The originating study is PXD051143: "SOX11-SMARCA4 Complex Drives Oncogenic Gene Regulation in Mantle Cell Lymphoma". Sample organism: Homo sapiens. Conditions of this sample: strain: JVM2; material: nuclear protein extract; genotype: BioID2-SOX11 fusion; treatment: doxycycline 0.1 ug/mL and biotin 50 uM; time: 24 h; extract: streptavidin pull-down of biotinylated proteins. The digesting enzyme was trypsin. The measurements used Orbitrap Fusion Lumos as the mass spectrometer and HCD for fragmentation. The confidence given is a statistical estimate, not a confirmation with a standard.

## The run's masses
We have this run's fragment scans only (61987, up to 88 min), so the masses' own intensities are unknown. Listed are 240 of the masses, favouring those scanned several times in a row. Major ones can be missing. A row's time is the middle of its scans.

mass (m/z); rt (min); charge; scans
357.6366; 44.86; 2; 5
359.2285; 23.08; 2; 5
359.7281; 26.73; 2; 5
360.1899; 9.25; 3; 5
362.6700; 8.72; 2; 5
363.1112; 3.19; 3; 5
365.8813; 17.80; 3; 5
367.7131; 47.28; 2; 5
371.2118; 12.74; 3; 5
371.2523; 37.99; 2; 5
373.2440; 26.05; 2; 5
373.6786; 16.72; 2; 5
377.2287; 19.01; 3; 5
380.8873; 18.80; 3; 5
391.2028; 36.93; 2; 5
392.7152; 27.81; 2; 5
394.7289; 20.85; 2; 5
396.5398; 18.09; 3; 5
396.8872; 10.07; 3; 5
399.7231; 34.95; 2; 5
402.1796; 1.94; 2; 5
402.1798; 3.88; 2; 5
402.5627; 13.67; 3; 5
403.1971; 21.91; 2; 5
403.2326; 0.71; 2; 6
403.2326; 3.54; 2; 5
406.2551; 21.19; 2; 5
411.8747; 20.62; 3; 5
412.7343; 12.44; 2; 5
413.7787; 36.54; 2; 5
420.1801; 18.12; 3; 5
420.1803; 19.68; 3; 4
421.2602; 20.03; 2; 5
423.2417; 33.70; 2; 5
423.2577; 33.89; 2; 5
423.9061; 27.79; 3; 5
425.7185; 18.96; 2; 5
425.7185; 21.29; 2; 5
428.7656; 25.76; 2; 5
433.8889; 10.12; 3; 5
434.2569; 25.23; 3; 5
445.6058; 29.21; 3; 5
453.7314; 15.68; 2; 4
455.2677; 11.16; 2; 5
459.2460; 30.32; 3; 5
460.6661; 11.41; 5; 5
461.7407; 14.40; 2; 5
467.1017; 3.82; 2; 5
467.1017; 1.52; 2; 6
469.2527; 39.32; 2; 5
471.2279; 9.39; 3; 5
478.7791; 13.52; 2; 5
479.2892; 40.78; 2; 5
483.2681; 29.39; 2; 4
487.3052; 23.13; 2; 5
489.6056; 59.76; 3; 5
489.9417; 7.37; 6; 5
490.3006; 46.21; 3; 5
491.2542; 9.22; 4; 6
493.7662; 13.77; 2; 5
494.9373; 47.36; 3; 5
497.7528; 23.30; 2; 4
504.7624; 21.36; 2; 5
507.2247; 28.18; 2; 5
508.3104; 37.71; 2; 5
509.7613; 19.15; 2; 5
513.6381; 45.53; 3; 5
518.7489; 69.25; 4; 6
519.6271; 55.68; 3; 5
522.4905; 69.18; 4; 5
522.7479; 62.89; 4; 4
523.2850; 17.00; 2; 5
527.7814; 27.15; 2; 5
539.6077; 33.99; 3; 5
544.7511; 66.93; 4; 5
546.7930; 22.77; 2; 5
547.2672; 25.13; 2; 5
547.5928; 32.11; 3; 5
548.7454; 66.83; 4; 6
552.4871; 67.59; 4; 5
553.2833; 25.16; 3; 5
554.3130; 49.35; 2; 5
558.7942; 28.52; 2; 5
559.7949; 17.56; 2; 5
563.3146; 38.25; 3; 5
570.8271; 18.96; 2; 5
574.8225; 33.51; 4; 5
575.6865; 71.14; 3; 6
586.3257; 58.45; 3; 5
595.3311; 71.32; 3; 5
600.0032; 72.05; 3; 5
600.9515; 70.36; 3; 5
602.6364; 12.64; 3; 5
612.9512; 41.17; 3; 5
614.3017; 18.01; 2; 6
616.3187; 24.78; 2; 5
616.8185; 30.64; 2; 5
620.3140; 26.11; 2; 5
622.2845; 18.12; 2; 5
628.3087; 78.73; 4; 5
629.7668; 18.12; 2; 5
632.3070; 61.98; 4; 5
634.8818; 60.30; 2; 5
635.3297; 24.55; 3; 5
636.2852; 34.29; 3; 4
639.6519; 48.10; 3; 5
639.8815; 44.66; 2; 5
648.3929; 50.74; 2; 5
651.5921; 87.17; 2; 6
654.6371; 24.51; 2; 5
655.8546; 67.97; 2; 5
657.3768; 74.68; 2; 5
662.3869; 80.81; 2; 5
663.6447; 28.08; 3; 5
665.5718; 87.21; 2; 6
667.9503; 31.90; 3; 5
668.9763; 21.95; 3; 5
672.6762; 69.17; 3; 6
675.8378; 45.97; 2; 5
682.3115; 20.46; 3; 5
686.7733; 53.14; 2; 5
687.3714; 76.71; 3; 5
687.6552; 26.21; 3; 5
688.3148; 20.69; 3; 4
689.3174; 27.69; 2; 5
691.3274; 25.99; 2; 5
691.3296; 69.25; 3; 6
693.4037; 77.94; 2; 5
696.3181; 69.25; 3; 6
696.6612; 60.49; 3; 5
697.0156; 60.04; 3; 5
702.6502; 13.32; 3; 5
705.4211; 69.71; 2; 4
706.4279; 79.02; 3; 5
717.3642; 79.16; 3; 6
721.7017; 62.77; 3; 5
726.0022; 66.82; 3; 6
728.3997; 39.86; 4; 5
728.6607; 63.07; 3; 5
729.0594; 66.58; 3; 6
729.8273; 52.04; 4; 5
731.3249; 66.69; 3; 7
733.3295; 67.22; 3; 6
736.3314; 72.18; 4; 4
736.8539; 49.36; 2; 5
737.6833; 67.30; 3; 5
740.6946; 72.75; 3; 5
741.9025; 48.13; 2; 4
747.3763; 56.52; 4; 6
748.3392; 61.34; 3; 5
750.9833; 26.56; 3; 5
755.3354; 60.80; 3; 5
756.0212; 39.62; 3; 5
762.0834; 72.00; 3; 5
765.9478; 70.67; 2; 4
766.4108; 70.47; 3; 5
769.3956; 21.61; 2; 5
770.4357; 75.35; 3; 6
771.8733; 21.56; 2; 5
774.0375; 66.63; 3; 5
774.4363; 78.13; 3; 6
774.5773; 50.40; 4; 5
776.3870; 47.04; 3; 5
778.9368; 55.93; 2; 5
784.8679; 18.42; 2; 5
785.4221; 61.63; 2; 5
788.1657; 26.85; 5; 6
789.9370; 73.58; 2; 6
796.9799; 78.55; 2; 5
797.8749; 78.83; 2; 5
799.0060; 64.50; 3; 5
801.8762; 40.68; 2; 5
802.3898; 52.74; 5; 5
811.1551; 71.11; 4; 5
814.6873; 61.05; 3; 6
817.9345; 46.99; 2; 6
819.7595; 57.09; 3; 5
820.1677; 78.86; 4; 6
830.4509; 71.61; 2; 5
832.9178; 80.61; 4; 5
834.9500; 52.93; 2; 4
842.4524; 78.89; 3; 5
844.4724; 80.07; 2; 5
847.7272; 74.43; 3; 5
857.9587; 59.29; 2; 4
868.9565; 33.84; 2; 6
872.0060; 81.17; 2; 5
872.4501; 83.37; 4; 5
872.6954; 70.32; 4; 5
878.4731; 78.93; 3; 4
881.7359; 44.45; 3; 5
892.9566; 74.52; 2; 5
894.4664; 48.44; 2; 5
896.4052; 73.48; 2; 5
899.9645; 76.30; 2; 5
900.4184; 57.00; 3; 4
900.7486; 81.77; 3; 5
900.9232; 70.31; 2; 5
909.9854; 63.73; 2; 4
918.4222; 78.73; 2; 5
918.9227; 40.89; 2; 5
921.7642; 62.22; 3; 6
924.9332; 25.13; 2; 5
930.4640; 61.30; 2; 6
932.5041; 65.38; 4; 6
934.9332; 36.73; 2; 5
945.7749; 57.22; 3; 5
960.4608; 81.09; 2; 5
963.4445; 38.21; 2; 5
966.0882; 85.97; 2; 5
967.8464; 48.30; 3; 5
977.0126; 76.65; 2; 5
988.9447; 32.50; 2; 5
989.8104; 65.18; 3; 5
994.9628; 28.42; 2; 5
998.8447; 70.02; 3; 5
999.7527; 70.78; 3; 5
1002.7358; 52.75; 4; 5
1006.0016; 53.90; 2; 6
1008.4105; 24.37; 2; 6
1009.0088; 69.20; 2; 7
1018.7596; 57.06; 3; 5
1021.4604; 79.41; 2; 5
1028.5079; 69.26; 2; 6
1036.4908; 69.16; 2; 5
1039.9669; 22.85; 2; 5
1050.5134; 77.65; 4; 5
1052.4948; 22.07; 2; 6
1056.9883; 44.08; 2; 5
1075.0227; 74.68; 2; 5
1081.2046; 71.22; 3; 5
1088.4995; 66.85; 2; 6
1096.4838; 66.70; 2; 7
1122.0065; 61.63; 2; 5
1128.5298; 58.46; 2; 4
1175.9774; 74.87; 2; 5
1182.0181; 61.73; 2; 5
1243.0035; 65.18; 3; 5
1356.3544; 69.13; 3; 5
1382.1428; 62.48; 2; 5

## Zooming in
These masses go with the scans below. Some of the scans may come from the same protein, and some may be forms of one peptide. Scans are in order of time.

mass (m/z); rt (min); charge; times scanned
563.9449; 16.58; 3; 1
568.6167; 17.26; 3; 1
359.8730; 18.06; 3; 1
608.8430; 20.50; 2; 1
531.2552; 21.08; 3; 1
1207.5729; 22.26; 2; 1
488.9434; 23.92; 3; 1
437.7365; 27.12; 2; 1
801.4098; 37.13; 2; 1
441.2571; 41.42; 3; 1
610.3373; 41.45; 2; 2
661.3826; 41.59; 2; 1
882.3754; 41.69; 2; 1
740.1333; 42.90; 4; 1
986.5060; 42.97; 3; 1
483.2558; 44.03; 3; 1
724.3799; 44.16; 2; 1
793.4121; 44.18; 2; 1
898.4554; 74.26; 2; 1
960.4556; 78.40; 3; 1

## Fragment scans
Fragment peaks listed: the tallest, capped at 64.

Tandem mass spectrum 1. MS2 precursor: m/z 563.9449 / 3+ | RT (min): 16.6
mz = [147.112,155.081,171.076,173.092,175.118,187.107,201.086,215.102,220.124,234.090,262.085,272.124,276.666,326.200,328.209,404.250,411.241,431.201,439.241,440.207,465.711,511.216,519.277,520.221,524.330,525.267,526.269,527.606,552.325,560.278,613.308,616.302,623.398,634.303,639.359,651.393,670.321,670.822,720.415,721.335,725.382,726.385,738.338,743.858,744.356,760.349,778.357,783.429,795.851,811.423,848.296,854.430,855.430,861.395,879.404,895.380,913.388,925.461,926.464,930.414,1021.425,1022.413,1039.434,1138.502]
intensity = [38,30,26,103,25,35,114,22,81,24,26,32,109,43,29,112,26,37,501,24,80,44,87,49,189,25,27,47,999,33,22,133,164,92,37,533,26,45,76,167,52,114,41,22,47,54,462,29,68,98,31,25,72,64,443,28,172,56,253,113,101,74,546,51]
Marked peaks:
147.112: y1+
155.081: GP internal
220.124: b4++
234.090: C[+57.0215]T-CO internal
262.085: C[+57.0215]T internal
276.666: b5++
326.200: b6++
404.250: y4+
431.201: y9-H2O++
439.241: b4+
440.207: y9++
511.216: y10-H2O++
519.277: y5+
520.221: y10++
524.330: a5+
552.325: b5+
623.398: a6+
634.303: y6+
651.393: b6+
721.335: y7+
760.349: y8-H2O+
778.357: y8+
783.429: a7+
811.423: b7+
861.395: y9-H2O+
879.404: y9+
1021.425: y10-H2O+
1022.413: y10-NH3+
1039.434: y10+
1138.502: y11+
Suggested sequence: RGPQLVC[+57.0215]TGSDDGTVK, almost certain
Likely also present: AEAESLYQSK (2+, m/z 563.27): b2+ 201.086, b3+ 272.124, y4+ 525.267, y6+ 725.382, y7+ 854.430, y8+ 925.461

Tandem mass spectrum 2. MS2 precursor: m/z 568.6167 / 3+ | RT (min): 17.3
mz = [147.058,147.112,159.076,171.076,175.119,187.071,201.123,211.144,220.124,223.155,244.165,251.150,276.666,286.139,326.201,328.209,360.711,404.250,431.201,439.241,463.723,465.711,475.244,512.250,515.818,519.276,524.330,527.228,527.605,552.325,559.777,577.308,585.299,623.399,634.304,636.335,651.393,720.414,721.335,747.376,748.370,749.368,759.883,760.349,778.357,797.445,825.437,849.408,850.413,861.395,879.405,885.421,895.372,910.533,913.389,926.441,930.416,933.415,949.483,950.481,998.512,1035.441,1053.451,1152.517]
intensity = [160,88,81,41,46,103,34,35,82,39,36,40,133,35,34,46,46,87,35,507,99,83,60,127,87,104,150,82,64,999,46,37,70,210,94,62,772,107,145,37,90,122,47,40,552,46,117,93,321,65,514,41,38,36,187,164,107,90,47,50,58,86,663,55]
Relative to scan 1, the neutral mass is about 14.02 Da heavier. Recurring here: scan 1's b6++, y1+, y4+, y5+, y6+, y7+, y8+ and y9+. Shifted by that mass, divided by the ion's charge: that scan's b7+ to 825.437, y10+ to 1053.451, y10++ to 527.228, y11+ to 1152.517.
Marked peaks:
147.112: y1+
159.076: TG internal
201.123: TV internal
220.124: b4++
276.666: b5++
326.201: b6++
404.250: y4+
431.201: y9-H2O++
439.241: b4+
519.276: y5+
524.330: a5+
527.228: y10++
552.325: b5+
623.399: a6+
634.304: y6+
651.393: b6+
721.335: y7+
760.349: y8-H2O+
778.357: y8+
797.445: a7+
825.437: b7+
861.395: y9-H2O+
879.405: y9+
1035.441: y10-H2O+
1053.451: y10+
1152.517: y11+
Suggested sequence: RGPQLVC[+71.0371]TGSDDGTVK, highly likely

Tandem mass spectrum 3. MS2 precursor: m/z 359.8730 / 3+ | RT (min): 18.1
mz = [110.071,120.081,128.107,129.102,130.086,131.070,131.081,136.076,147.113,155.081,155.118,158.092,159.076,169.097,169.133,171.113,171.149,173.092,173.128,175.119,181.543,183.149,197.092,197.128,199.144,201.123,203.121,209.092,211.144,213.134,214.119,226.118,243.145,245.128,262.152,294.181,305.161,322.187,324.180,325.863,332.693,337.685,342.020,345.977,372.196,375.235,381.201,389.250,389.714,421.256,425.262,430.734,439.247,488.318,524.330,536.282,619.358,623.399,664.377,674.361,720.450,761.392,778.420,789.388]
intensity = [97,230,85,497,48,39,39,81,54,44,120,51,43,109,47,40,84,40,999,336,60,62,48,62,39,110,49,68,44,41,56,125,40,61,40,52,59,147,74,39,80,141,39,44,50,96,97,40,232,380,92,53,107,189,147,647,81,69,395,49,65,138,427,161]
Marked peaks:
120.081: imm. F
158.092: y1-NH3+
171.149: VV-CO internal
173.128: a2+
175.119: y1+
199.144: VV internal
201.123: b2+
214.119: VN internal
243.145: NK internal
305.161: y2-NH3+
322.187: y2+
324.180: y5-NH3++
332.693: y5++
381.201: y6-NH3++
389.714: y6++
421.256: y3+
430.734: y7-NH3++
439.247: y7++
536.282: y4+
664.377: y5+
761.392: y6-NH3+
778.420: y6+
Suggested sequence: TVVNKDVFR, almost certain

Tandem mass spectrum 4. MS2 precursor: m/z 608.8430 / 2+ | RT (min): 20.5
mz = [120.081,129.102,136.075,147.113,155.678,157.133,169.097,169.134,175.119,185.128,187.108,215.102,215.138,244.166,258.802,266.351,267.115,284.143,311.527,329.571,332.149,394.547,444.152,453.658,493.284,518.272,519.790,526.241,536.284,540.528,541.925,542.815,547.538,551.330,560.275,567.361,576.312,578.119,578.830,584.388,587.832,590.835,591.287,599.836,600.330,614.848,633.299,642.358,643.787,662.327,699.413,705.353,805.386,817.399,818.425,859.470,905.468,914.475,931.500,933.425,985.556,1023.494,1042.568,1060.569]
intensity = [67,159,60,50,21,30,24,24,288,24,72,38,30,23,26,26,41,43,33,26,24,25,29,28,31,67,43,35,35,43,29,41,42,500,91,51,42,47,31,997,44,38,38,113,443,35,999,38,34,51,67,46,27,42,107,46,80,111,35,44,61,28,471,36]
Marked peaks:
120.081: imm. F
157.133: AL-CO internal
169.097: PA internal
175.119: y1+
185.128: AL internal
187.108: a2+
215.102: b2+
493.284: y8-NH3++
518.272: b4+
542.815: y9-NH3++
551.330: y9++
567.361: y5-NH3+
584.388: y5+
599.836: parent-H2O++
600.330: parent-NH3++
633.299: b5+
699.413: y6+
914.475: b8+
985.556: y8-NH3+
1042.568: b9+
Suggested sequence: DVFRDPALKR, almost certain

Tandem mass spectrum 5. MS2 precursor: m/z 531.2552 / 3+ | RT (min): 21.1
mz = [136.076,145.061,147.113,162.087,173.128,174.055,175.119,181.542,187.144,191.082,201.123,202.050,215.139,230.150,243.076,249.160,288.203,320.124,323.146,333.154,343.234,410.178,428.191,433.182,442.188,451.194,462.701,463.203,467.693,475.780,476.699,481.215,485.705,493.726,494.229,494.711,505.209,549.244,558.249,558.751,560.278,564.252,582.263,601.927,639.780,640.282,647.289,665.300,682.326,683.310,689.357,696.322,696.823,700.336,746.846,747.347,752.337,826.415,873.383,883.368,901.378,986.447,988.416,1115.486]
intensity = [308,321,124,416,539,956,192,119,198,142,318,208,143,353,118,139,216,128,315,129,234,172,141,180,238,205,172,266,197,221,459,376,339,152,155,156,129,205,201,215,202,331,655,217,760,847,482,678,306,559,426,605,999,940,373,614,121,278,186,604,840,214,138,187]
Marked peaks:
136.076: imm. Y
173.128: a2+
175.119: y1+
201.123: b2+
288.203: y2+
410.178: HSQG internal
493.726: y8++
494.229: y8++ isotope
549.244: y9-H2O++
558.249: y9++
558.751: y9++ isotope
639.780: y10++
640.282: y10++ isotope
689.357: y6+
696.322: y11++
696.823: y11++ isotope
746.846: y12++
747.347: y12++ isotope
826.415: y7+
986.447: y8+
1115.486: y9+
Suggested sequence: VTLYEC[+57.0215]HSQGEIR, almost certain

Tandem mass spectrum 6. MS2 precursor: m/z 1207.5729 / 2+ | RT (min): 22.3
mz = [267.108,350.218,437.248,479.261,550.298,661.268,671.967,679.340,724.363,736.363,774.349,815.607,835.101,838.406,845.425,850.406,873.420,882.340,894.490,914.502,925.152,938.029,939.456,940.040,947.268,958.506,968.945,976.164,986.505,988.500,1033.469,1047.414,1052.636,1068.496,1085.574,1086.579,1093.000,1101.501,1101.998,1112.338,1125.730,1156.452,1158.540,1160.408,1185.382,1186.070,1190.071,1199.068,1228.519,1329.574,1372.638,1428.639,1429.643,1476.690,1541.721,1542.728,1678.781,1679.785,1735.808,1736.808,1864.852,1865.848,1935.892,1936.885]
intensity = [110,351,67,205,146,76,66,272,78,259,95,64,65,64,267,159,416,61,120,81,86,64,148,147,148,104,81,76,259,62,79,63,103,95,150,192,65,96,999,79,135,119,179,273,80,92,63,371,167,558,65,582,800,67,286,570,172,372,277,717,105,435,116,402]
Marked peaks:
267.108: HE internal
350.218: b3+
437.248: y3+
479.261: b4+
550.298: b5+
679.340: b6+
724.363: y6+
736.363: b7+
838.406: y7+
845.425: a8+
873.420: b8+
939.456: y8+
958.506: a9+
986.505: b9+
1068.496: y9+
1085.574: b10+
1086.579: b10+ isotope
1101.501: y19++
1199.068: parent-NH3++
1228.519: y10+
1329.574: y11+
1428.639: y12+
1429.643: y12+ isotope
1541.721: y13+
1678.781: y14+
1735.808: y15+
1864.852: y16+
1935.892: y17+
Suggested sequence: VLHEAEGHIVTC[+57.0215]ETNTGEVYR, almost certain

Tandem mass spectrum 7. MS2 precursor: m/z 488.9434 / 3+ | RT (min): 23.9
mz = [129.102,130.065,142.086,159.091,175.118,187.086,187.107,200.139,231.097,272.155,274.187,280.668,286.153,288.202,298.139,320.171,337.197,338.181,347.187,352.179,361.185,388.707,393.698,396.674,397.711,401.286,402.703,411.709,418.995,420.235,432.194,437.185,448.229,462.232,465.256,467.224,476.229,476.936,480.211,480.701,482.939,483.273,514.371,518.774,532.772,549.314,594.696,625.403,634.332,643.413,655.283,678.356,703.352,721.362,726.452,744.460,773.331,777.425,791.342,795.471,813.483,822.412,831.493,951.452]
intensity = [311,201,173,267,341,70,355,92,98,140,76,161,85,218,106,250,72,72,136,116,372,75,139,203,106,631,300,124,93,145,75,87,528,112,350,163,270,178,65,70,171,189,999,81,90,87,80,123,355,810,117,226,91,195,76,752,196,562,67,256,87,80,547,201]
Marked peaks:
175.118: y1+
288.202: y2+
401.286: y3+
467.224: b6+
482.939: parent-H2O+++
483.273: parent-H2O+++ isotope
514.371: y4+
951.452: b12+
Suggested sequence: SAPGGPAASPSALLLR, highly likely

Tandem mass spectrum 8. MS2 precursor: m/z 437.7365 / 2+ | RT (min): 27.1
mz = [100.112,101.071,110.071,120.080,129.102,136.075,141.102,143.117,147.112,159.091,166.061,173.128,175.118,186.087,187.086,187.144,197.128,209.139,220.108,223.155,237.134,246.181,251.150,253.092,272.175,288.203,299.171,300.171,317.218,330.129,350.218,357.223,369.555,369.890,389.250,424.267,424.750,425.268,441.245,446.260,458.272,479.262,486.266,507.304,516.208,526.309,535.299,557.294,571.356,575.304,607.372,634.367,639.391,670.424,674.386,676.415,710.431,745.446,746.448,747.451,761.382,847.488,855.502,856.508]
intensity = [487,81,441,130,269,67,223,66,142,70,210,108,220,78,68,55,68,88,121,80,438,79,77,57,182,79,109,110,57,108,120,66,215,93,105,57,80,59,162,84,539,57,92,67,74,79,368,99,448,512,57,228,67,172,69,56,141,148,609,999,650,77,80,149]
Marked peaks:
129.102: y1-H2O+
147.112: y1+
159.091: imm. W
246.181: y2+
272.175: a2+
300.171: b2+
317.218: y3+
446.260: y4+
557.294: y5-H2O+
575.304: y5+
761.382: y6+
Suggested sequence: LWEEAVK, almost certain

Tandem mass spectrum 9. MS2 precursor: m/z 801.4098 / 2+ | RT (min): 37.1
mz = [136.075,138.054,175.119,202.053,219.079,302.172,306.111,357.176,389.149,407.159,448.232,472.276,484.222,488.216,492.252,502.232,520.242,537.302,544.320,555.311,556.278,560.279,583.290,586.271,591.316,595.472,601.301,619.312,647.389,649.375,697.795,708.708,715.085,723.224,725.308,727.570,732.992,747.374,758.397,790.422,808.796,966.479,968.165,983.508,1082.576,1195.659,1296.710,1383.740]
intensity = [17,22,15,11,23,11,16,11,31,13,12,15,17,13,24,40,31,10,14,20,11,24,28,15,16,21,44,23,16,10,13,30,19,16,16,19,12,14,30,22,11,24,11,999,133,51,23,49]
Marked peaks:
175.119: y1+
219.079: b2+
302.172: STL internal
306.111: b3+
389.149: b4-H2O+
407.159: b4+
448.232: y3+
492.252: y9++
502.232: b5-H2O+
520.242: b5+
555.311: b6-CH4SO+
591.316: a6+
601.301: b6-H2O+
619.312: b6+
758.397: y7+
966.479: y9-NH3+
983.508: y9+
1082.576: y10+
1195.659: y11+
1296.710: y12+
1383.740: y13+
Suggested sequence: AM[+15.9949]STLVPQGGPVLC[+57.0215]R, almost certain

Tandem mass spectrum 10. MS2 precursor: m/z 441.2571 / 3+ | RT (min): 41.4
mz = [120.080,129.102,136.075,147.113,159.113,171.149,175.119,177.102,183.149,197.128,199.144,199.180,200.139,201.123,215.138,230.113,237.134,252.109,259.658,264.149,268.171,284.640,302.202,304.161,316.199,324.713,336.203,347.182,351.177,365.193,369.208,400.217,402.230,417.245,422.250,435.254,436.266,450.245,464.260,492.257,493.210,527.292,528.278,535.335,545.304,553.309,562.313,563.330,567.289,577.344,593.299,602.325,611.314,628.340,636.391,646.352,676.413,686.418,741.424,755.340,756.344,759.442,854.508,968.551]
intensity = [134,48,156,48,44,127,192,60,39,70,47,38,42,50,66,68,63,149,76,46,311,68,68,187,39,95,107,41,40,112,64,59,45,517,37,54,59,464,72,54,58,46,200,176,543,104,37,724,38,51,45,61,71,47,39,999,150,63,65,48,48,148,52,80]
Marked peaks:
171.149: a2+
175.119: y1+
197.128: LT-H2O internal
199.144: b2+
215.138: LT internal
230.113: TQ internal
237.134: VH internal
252.109: HN internal
264.149: y4-H2O++
304.161: y2+
336.203: b3+
351.177: VHN internal
365.193: HNI internal
400.217: y3-NH3+
417.245: y3+
422.250: a4+
435.254: parent-H2O+++
450.245: b4+
464.260: VHNI internal
527.292: y4-H2O+
528.278: y4-NH3+
535.335: a5+
545.304: y4+
553.309: y9-H2O++
562.313: y9++
563.330: b5+
628.340: y5-H2O+
646.352: y5+
676.413: b6+
741.424: y6-H2O+
759.442: y6+
854.508: y7-H2O+
968.551: y8-H2O+
Suggested sequence: VVHNILTQLER, almost certain

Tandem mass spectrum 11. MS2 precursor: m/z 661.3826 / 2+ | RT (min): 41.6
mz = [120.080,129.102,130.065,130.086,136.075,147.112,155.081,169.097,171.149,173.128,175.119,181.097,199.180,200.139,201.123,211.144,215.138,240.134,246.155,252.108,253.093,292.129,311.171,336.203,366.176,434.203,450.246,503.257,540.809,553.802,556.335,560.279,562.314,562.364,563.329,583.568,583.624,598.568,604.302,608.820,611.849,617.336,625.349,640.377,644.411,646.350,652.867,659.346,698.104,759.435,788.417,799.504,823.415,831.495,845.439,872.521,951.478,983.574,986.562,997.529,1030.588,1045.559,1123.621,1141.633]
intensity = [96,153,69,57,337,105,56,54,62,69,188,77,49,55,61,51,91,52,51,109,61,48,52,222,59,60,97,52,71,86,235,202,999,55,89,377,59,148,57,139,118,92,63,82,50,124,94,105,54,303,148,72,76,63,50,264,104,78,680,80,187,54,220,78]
Same neutral mass as scan 10, at another charge and at about the same time. The peaks in common include scan 10's b3+, b4+, b5+, y1+, y5+, y6+ and y9++.
Marked peaks:
171.149: a2+
175.119: y1+
215.138: LT internal
252.108: HN internal
336.203: b3+
450.246: b4+
553.802: y9-NH3++
562.314: y9++
563.329: b5+
611.849: y10++
646.350: y5+
652.867: parent-NH3++
759.435: y6+
872.521: y7+
986.562: y8+
1123.621: y9+
Suggested sequence: VVHNILTQLER, almost certain

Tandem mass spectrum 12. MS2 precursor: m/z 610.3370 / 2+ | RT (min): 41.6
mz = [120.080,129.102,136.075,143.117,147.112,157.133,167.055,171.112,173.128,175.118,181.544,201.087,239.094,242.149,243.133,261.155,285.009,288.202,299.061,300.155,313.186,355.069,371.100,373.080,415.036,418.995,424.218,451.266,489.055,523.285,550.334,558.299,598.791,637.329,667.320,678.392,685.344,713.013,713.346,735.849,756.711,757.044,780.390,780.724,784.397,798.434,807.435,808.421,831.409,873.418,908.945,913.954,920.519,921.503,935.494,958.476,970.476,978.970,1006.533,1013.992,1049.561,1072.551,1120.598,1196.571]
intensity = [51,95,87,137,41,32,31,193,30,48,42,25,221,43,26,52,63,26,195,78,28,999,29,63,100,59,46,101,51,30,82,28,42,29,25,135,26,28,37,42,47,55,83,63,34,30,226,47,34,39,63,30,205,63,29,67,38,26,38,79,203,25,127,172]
Marked peaks:
136.075: imm. Y
143.117: a2+
171.112: b2+
175.118: y1+
288.202: y2+
300.155: b3+
451.266: y3+
550.334: y4+
678.392: y5+
807.435: y6+
920.519: y7+
1049.561: y8+
1120.598: y9+
Suggested sequence: VAQ[+0.9840]LEQVYIR, almost certain

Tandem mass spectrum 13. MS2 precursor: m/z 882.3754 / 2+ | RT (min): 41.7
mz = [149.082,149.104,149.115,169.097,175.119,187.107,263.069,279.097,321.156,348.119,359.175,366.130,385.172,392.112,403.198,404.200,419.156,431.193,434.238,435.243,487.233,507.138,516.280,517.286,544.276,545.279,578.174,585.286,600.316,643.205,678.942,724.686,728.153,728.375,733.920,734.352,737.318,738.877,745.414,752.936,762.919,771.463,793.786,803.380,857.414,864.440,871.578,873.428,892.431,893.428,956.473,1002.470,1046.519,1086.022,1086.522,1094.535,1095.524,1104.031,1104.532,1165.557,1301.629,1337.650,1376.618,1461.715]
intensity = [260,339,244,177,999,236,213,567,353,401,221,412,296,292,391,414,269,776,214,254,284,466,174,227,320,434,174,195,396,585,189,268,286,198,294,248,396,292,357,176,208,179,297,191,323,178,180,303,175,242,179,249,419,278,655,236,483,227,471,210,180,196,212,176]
Marked peaks:
169.097: y2-H2O+
187.107: y2+
359.175: b3+
487.233: b4+
600.316: b5+
728.375: b6+
857.414: b7+
Suggested sequence: MVQQLQEDVDM[+15.9949]EDAP, highly likely

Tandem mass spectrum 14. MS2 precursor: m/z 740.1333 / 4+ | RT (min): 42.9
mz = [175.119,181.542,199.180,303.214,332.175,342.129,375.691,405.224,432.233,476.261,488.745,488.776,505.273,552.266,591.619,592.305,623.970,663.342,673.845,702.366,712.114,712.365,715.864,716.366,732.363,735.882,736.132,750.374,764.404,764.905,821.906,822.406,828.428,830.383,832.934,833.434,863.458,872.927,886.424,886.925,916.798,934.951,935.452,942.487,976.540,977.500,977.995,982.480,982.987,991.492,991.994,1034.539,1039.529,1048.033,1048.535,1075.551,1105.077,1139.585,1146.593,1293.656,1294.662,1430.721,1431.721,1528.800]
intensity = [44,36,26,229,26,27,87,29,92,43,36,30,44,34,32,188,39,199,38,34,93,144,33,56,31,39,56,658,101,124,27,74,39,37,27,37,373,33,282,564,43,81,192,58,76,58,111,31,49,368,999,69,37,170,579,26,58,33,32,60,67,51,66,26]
Marked peaks:
175.119: y1+
303.214: y2+
332.175: y6++
342.129: PDE internal
375.691: y7++
405.224: b4+
432.233: y8++
476.261: b5+
488.745: b10++
488.776: y9++
505.273: y4+
552.266: PDEPI internal
592.305: y5+
663.342: y6+
715.864: b14++
716.366: b14++ isotope
732.363: y7-H2O+
735.882: parent-NH3++++
736.132: parent-NH3++++ isotope
750.374: y7+
821.906: b16++
832.934: y15++
833.434: y15++ isotope
863.458: y8+
886.424: b17++
886.925: b17++ isotope
934.951: b18++
976.540: y9+
982.480: b19-H2O++
982.987: b19-NH3++
991.492: b19++
1039.529: b20-NH3++
1048.033: b20++
1075.551: b11+
1139.585: b22-NH3++
1146.593: b12+
1293.656: b13+
1294.662: b13+ isotope
1430.721: b14+
1431.721: b14+ isotope
Suggested sequence: LPGHAGSINEVAFHPDEPIIISASSDKR, almost certain

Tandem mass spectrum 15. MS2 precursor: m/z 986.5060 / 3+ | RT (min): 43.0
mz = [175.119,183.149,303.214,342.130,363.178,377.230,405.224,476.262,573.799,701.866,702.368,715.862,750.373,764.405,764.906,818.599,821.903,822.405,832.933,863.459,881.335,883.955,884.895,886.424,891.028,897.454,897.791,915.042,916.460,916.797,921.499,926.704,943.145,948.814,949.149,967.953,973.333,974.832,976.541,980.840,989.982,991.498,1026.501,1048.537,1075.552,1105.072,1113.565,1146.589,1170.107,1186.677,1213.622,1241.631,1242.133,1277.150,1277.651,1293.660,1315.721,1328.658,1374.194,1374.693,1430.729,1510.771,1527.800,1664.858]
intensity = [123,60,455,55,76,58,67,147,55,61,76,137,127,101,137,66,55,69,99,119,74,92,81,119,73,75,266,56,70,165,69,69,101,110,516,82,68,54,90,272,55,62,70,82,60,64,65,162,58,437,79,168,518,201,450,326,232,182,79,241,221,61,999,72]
The same neutral mass as scan 14, at another charge and at about the same time. Recurring here: that scan's b17++, b19++, y1+, y2+, y7+, y8+, y9+ and y15++.
Marked peaks:
175.119: y1+
183.149: a2+
303.214: y2+
342.130: PDE internal
363.178: PGHA internal
377.230: a4+
405.224: b4+
476.262: b5+
573.799: b12++
715.862: b14++
750.373: y7+
764.405: y14++
764.906: y14++ isotope
821.903: b16++
822.405: b16++ isotope
832.933: y15++
863.459: y8+
886.424: b17++
897.454: y16-H2O++
916.460: y26+++
916.797: y26+++ isotope
948.814: y27+++
976.541: y9+
980.840: parent-NH3+++
991.498: b19++
1075.552: b11+
1146.589: b12+
1186.677: y11+
1241.631: y23++
1277.150: y24++
1277.651: y24++ isotope
1293.660: b13+
1315.721: y12+
1374.194: y26++
1374.693: y26++ isotope
1430.729: b14+
1664.858: y15+
Suggested sequence: LPGHAGSINEVAFHPDEPIIISASSDKR, almost certain

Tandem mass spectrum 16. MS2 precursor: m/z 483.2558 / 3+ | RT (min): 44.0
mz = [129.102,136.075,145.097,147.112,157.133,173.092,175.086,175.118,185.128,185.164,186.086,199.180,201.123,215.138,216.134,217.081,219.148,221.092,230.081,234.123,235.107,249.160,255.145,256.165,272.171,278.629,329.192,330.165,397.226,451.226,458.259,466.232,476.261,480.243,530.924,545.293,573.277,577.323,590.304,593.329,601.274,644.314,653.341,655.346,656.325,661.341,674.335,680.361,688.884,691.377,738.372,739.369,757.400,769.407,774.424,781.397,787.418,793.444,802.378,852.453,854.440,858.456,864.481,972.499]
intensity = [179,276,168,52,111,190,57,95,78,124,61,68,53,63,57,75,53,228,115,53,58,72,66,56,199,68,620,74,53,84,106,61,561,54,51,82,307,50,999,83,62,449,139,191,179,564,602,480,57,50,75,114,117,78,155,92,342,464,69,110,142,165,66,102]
Marked peaks:
157.133: LA-CO internal
175.118: y1+
185.128: LA internal
186.086: AN internal
216.134: b2+
217.081: ES internal
255.145: y2-NH3+
272.171: y2+
329.192: y3+
330.165: LES internal
458.259: b4+
476.261: y4+
545.293: b5+
573.277: y5-NH3+
590.304: y5+
644.314: y6-NH3+
656.325: b6-H2O+
661.341: y6+
674.335: b6+
757.400: y7-NH3+
769.407: b7-H2O+
774.424: y7+
787.418: b7+
858.456: b8+
972.499: b9+
Suggested sequence: SKLESELANFGPR, almost certain

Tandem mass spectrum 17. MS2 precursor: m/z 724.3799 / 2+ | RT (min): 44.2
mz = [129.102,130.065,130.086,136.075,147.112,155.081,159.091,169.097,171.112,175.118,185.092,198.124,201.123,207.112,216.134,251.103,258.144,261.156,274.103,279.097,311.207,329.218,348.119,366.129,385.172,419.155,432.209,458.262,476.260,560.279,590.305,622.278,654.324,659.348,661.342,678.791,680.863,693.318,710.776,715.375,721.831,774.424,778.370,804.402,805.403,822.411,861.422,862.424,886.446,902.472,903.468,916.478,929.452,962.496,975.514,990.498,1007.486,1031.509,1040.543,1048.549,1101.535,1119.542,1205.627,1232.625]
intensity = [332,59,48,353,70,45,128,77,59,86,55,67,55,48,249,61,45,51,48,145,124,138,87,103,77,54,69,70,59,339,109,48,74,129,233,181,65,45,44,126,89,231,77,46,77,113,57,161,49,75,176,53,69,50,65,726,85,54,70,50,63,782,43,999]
Same neutral mass as scan 16, in a different charge state and at about the same time. Shared peaks include that scan's b2+, b4+, y1+, y4+, y5+, y6+ and y7+.
Marked peaks:
155.081: GP internal
175.118: y1+
198.124: b2-H2O+
216.134: b2+
311.207: b3-H2O+
329.218: b3+
458.262: b4+
476.260: y4+
590.305: y5+
661.342: y6+
680.863: y12++
715.375: parent-H2O++
774.424: y7+
886.446: y8-NH3+
903.468: y8+
990.498: y9+
1101.535: y10-H2O+
1119.542: y10+
1232.625: y11+
Suggested sequence: SKLESELANFGPR, almost certain

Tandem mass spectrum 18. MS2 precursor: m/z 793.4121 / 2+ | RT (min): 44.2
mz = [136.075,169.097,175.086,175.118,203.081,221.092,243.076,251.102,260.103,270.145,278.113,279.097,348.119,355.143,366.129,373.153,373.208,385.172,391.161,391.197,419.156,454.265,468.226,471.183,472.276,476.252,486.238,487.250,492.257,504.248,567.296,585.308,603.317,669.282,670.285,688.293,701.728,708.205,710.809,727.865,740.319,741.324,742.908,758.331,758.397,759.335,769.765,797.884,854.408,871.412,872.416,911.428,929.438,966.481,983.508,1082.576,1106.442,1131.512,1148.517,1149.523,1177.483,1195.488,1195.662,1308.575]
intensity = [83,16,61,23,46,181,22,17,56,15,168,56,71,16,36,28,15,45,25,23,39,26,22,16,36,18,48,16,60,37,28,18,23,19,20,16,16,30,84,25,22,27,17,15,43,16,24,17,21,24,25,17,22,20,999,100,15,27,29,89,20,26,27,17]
Compared with scan 9, the neutral mass is about 16.00 Da lighter. The peaks in common include that scan's y1+, y7+, y9+, y9++, y10+ and y11+. Shifted by that mass: that scan's b4+ to 391.161, b5+ to 504.248, b6+ to 603.317.
Marked peaks:
175.118: y1+
373.153: b4-H2O+
391.161: b4+
476.252: a5+
486.238: b5-H2O+
492.257: y9++
504.248: b5+
585.308: b6-H2O+
603.317: b6+
758.397: y7+
966.481: y9-NH3+
983.508: y9+
1082.576: y10+
1195.662: y11+
Suggested sequence: AMSTLVPQGGPVLC[+57.0215]R, highly likely

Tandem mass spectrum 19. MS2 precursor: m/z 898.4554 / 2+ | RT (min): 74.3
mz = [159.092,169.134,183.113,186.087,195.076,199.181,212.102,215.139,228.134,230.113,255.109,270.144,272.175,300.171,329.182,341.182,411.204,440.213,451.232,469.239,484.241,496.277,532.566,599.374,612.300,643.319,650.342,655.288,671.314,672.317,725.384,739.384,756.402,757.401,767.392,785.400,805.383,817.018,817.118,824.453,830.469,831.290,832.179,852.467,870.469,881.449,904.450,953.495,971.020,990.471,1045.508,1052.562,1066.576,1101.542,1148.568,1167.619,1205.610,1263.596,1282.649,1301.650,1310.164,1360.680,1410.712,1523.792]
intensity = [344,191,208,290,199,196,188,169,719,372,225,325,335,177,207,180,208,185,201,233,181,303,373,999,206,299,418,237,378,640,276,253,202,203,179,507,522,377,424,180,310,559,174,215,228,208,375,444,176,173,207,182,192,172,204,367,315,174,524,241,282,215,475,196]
Marked peaks:
186.087: b2+
255.109: b3-H2O+
484.241: y4+
612.300: y5+
725.384: y6+
824.453: y7+
953.495: y8+
1066.576: y9+
1167.619: y10+
1282.649: y11+
1410.712: y12+
1523.792: y13+
Suggested sequence: NASLQDTLEVLQSSYK, almost certain

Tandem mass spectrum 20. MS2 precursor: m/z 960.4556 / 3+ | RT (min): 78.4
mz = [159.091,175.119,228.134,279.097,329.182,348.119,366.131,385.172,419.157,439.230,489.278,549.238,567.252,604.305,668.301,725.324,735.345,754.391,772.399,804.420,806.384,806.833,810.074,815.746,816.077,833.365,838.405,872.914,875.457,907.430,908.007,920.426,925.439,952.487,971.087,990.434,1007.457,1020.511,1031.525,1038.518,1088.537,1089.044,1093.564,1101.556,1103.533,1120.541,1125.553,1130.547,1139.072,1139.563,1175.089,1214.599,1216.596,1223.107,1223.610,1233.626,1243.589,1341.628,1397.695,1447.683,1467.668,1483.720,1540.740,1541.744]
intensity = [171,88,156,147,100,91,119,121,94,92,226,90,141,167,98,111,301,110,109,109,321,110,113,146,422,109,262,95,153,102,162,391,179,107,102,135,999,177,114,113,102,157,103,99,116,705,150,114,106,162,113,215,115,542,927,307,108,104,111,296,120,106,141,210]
Marked peaks:
175.119: y1+
489.278: y4+
549.238: b6-H2O+
567.252: b6+
604.305: y5+
668.301: b7+
725.324: b8+
838.405: b9+
907.430: b10-H2O+
925.439: b10+
1020.511: b11-H2O+
1038.518: b11+
1125.553: b12+
1341.628: b14+
1467.668: b16+
Suggested sequence: GHADSVTGLSLSSEGS[-18.0106]YLLSNAM[+15.9949]DNTVR, less likely; alternatively GHADSVTGLSLSSEGSYLLS[-18.0106]NAM[+15.9949]DNTVR, less likely

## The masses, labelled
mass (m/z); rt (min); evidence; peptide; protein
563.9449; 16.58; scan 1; RGPQLVC[+57.0215]TGSDDGTVK; SNRNP40
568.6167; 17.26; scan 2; RGPQLVC[+71.0371]TGSDDGTVK; SNRNP40
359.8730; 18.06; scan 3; TVVNKDVFR; RPL27
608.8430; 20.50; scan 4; DVFRDPALKR; RPL27
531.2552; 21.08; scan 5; VTLYEC[+57.0215]HSQGEIR; EED
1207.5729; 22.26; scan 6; VLHEAEGHIVTC[+57.0215]ETNTGEVYR; SNRPD3
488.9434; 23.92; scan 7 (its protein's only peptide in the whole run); SAPGGPAASPSALLLR; TRIM71 (rests on one peptide)
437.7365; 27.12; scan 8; LWEEAVK; VEZF1
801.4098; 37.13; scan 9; AM[+15.9949]STLVPQGGPVLC[+57.0215]R; MTA2
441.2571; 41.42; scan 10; VVHNILTQLER; SP110
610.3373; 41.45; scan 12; VAQ[+0.9840]LEQVYIR; SNRPD3
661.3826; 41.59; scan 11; VVHNILTQLER; SP110
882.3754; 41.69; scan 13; MVQQLQEDVDM[+15.9949]EDAP; RSL24D1
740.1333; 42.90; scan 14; LPGHAGSINEVAFHPDEPIIISASSDKR; SNRNP40
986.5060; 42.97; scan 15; LPGHAGSINEVAFHPDEPIIISASSDKR; SNRNP40
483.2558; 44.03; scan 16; SKLESELANFGPR; SMC1A
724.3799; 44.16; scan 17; SKLESELANFGPR; SMC1A
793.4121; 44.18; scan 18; AMSTLVPQGGPVLC[+57.0215]R; MTA2
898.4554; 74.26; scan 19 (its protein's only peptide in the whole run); NASLQDTLEVLQSSYK; CENPF (rests on one peptide)
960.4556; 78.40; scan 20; GHADSVTGLSLSSEGS[-18.0106]YLLSNAM[+15.9949]DNTVR (only a guess); SNRNP40, if the peptide is right

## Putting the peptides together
- Scans 1, 2, 14 and 15: 2 peptides of U5 small nuclear ribonucleoprotein 40 kDa protein (SNRNP40, Q96DI7). These scans cover residues 162-177 and 323-350 of its 357 residues. Scan 20 may belong here too.
- Scans 3 and 4: 2 peptides of Large ribosomal subunit protein eL27 (RPL27, P61353). These scans cover residues 94-108 of its 136 residues.
- Scans 6 and 12: 2 peptides of Small nuclear ribonucleoprotein Sm D3 (SNRPD3, P62318). These scans cover residues 9-29 and 55-64 of its 126 residues.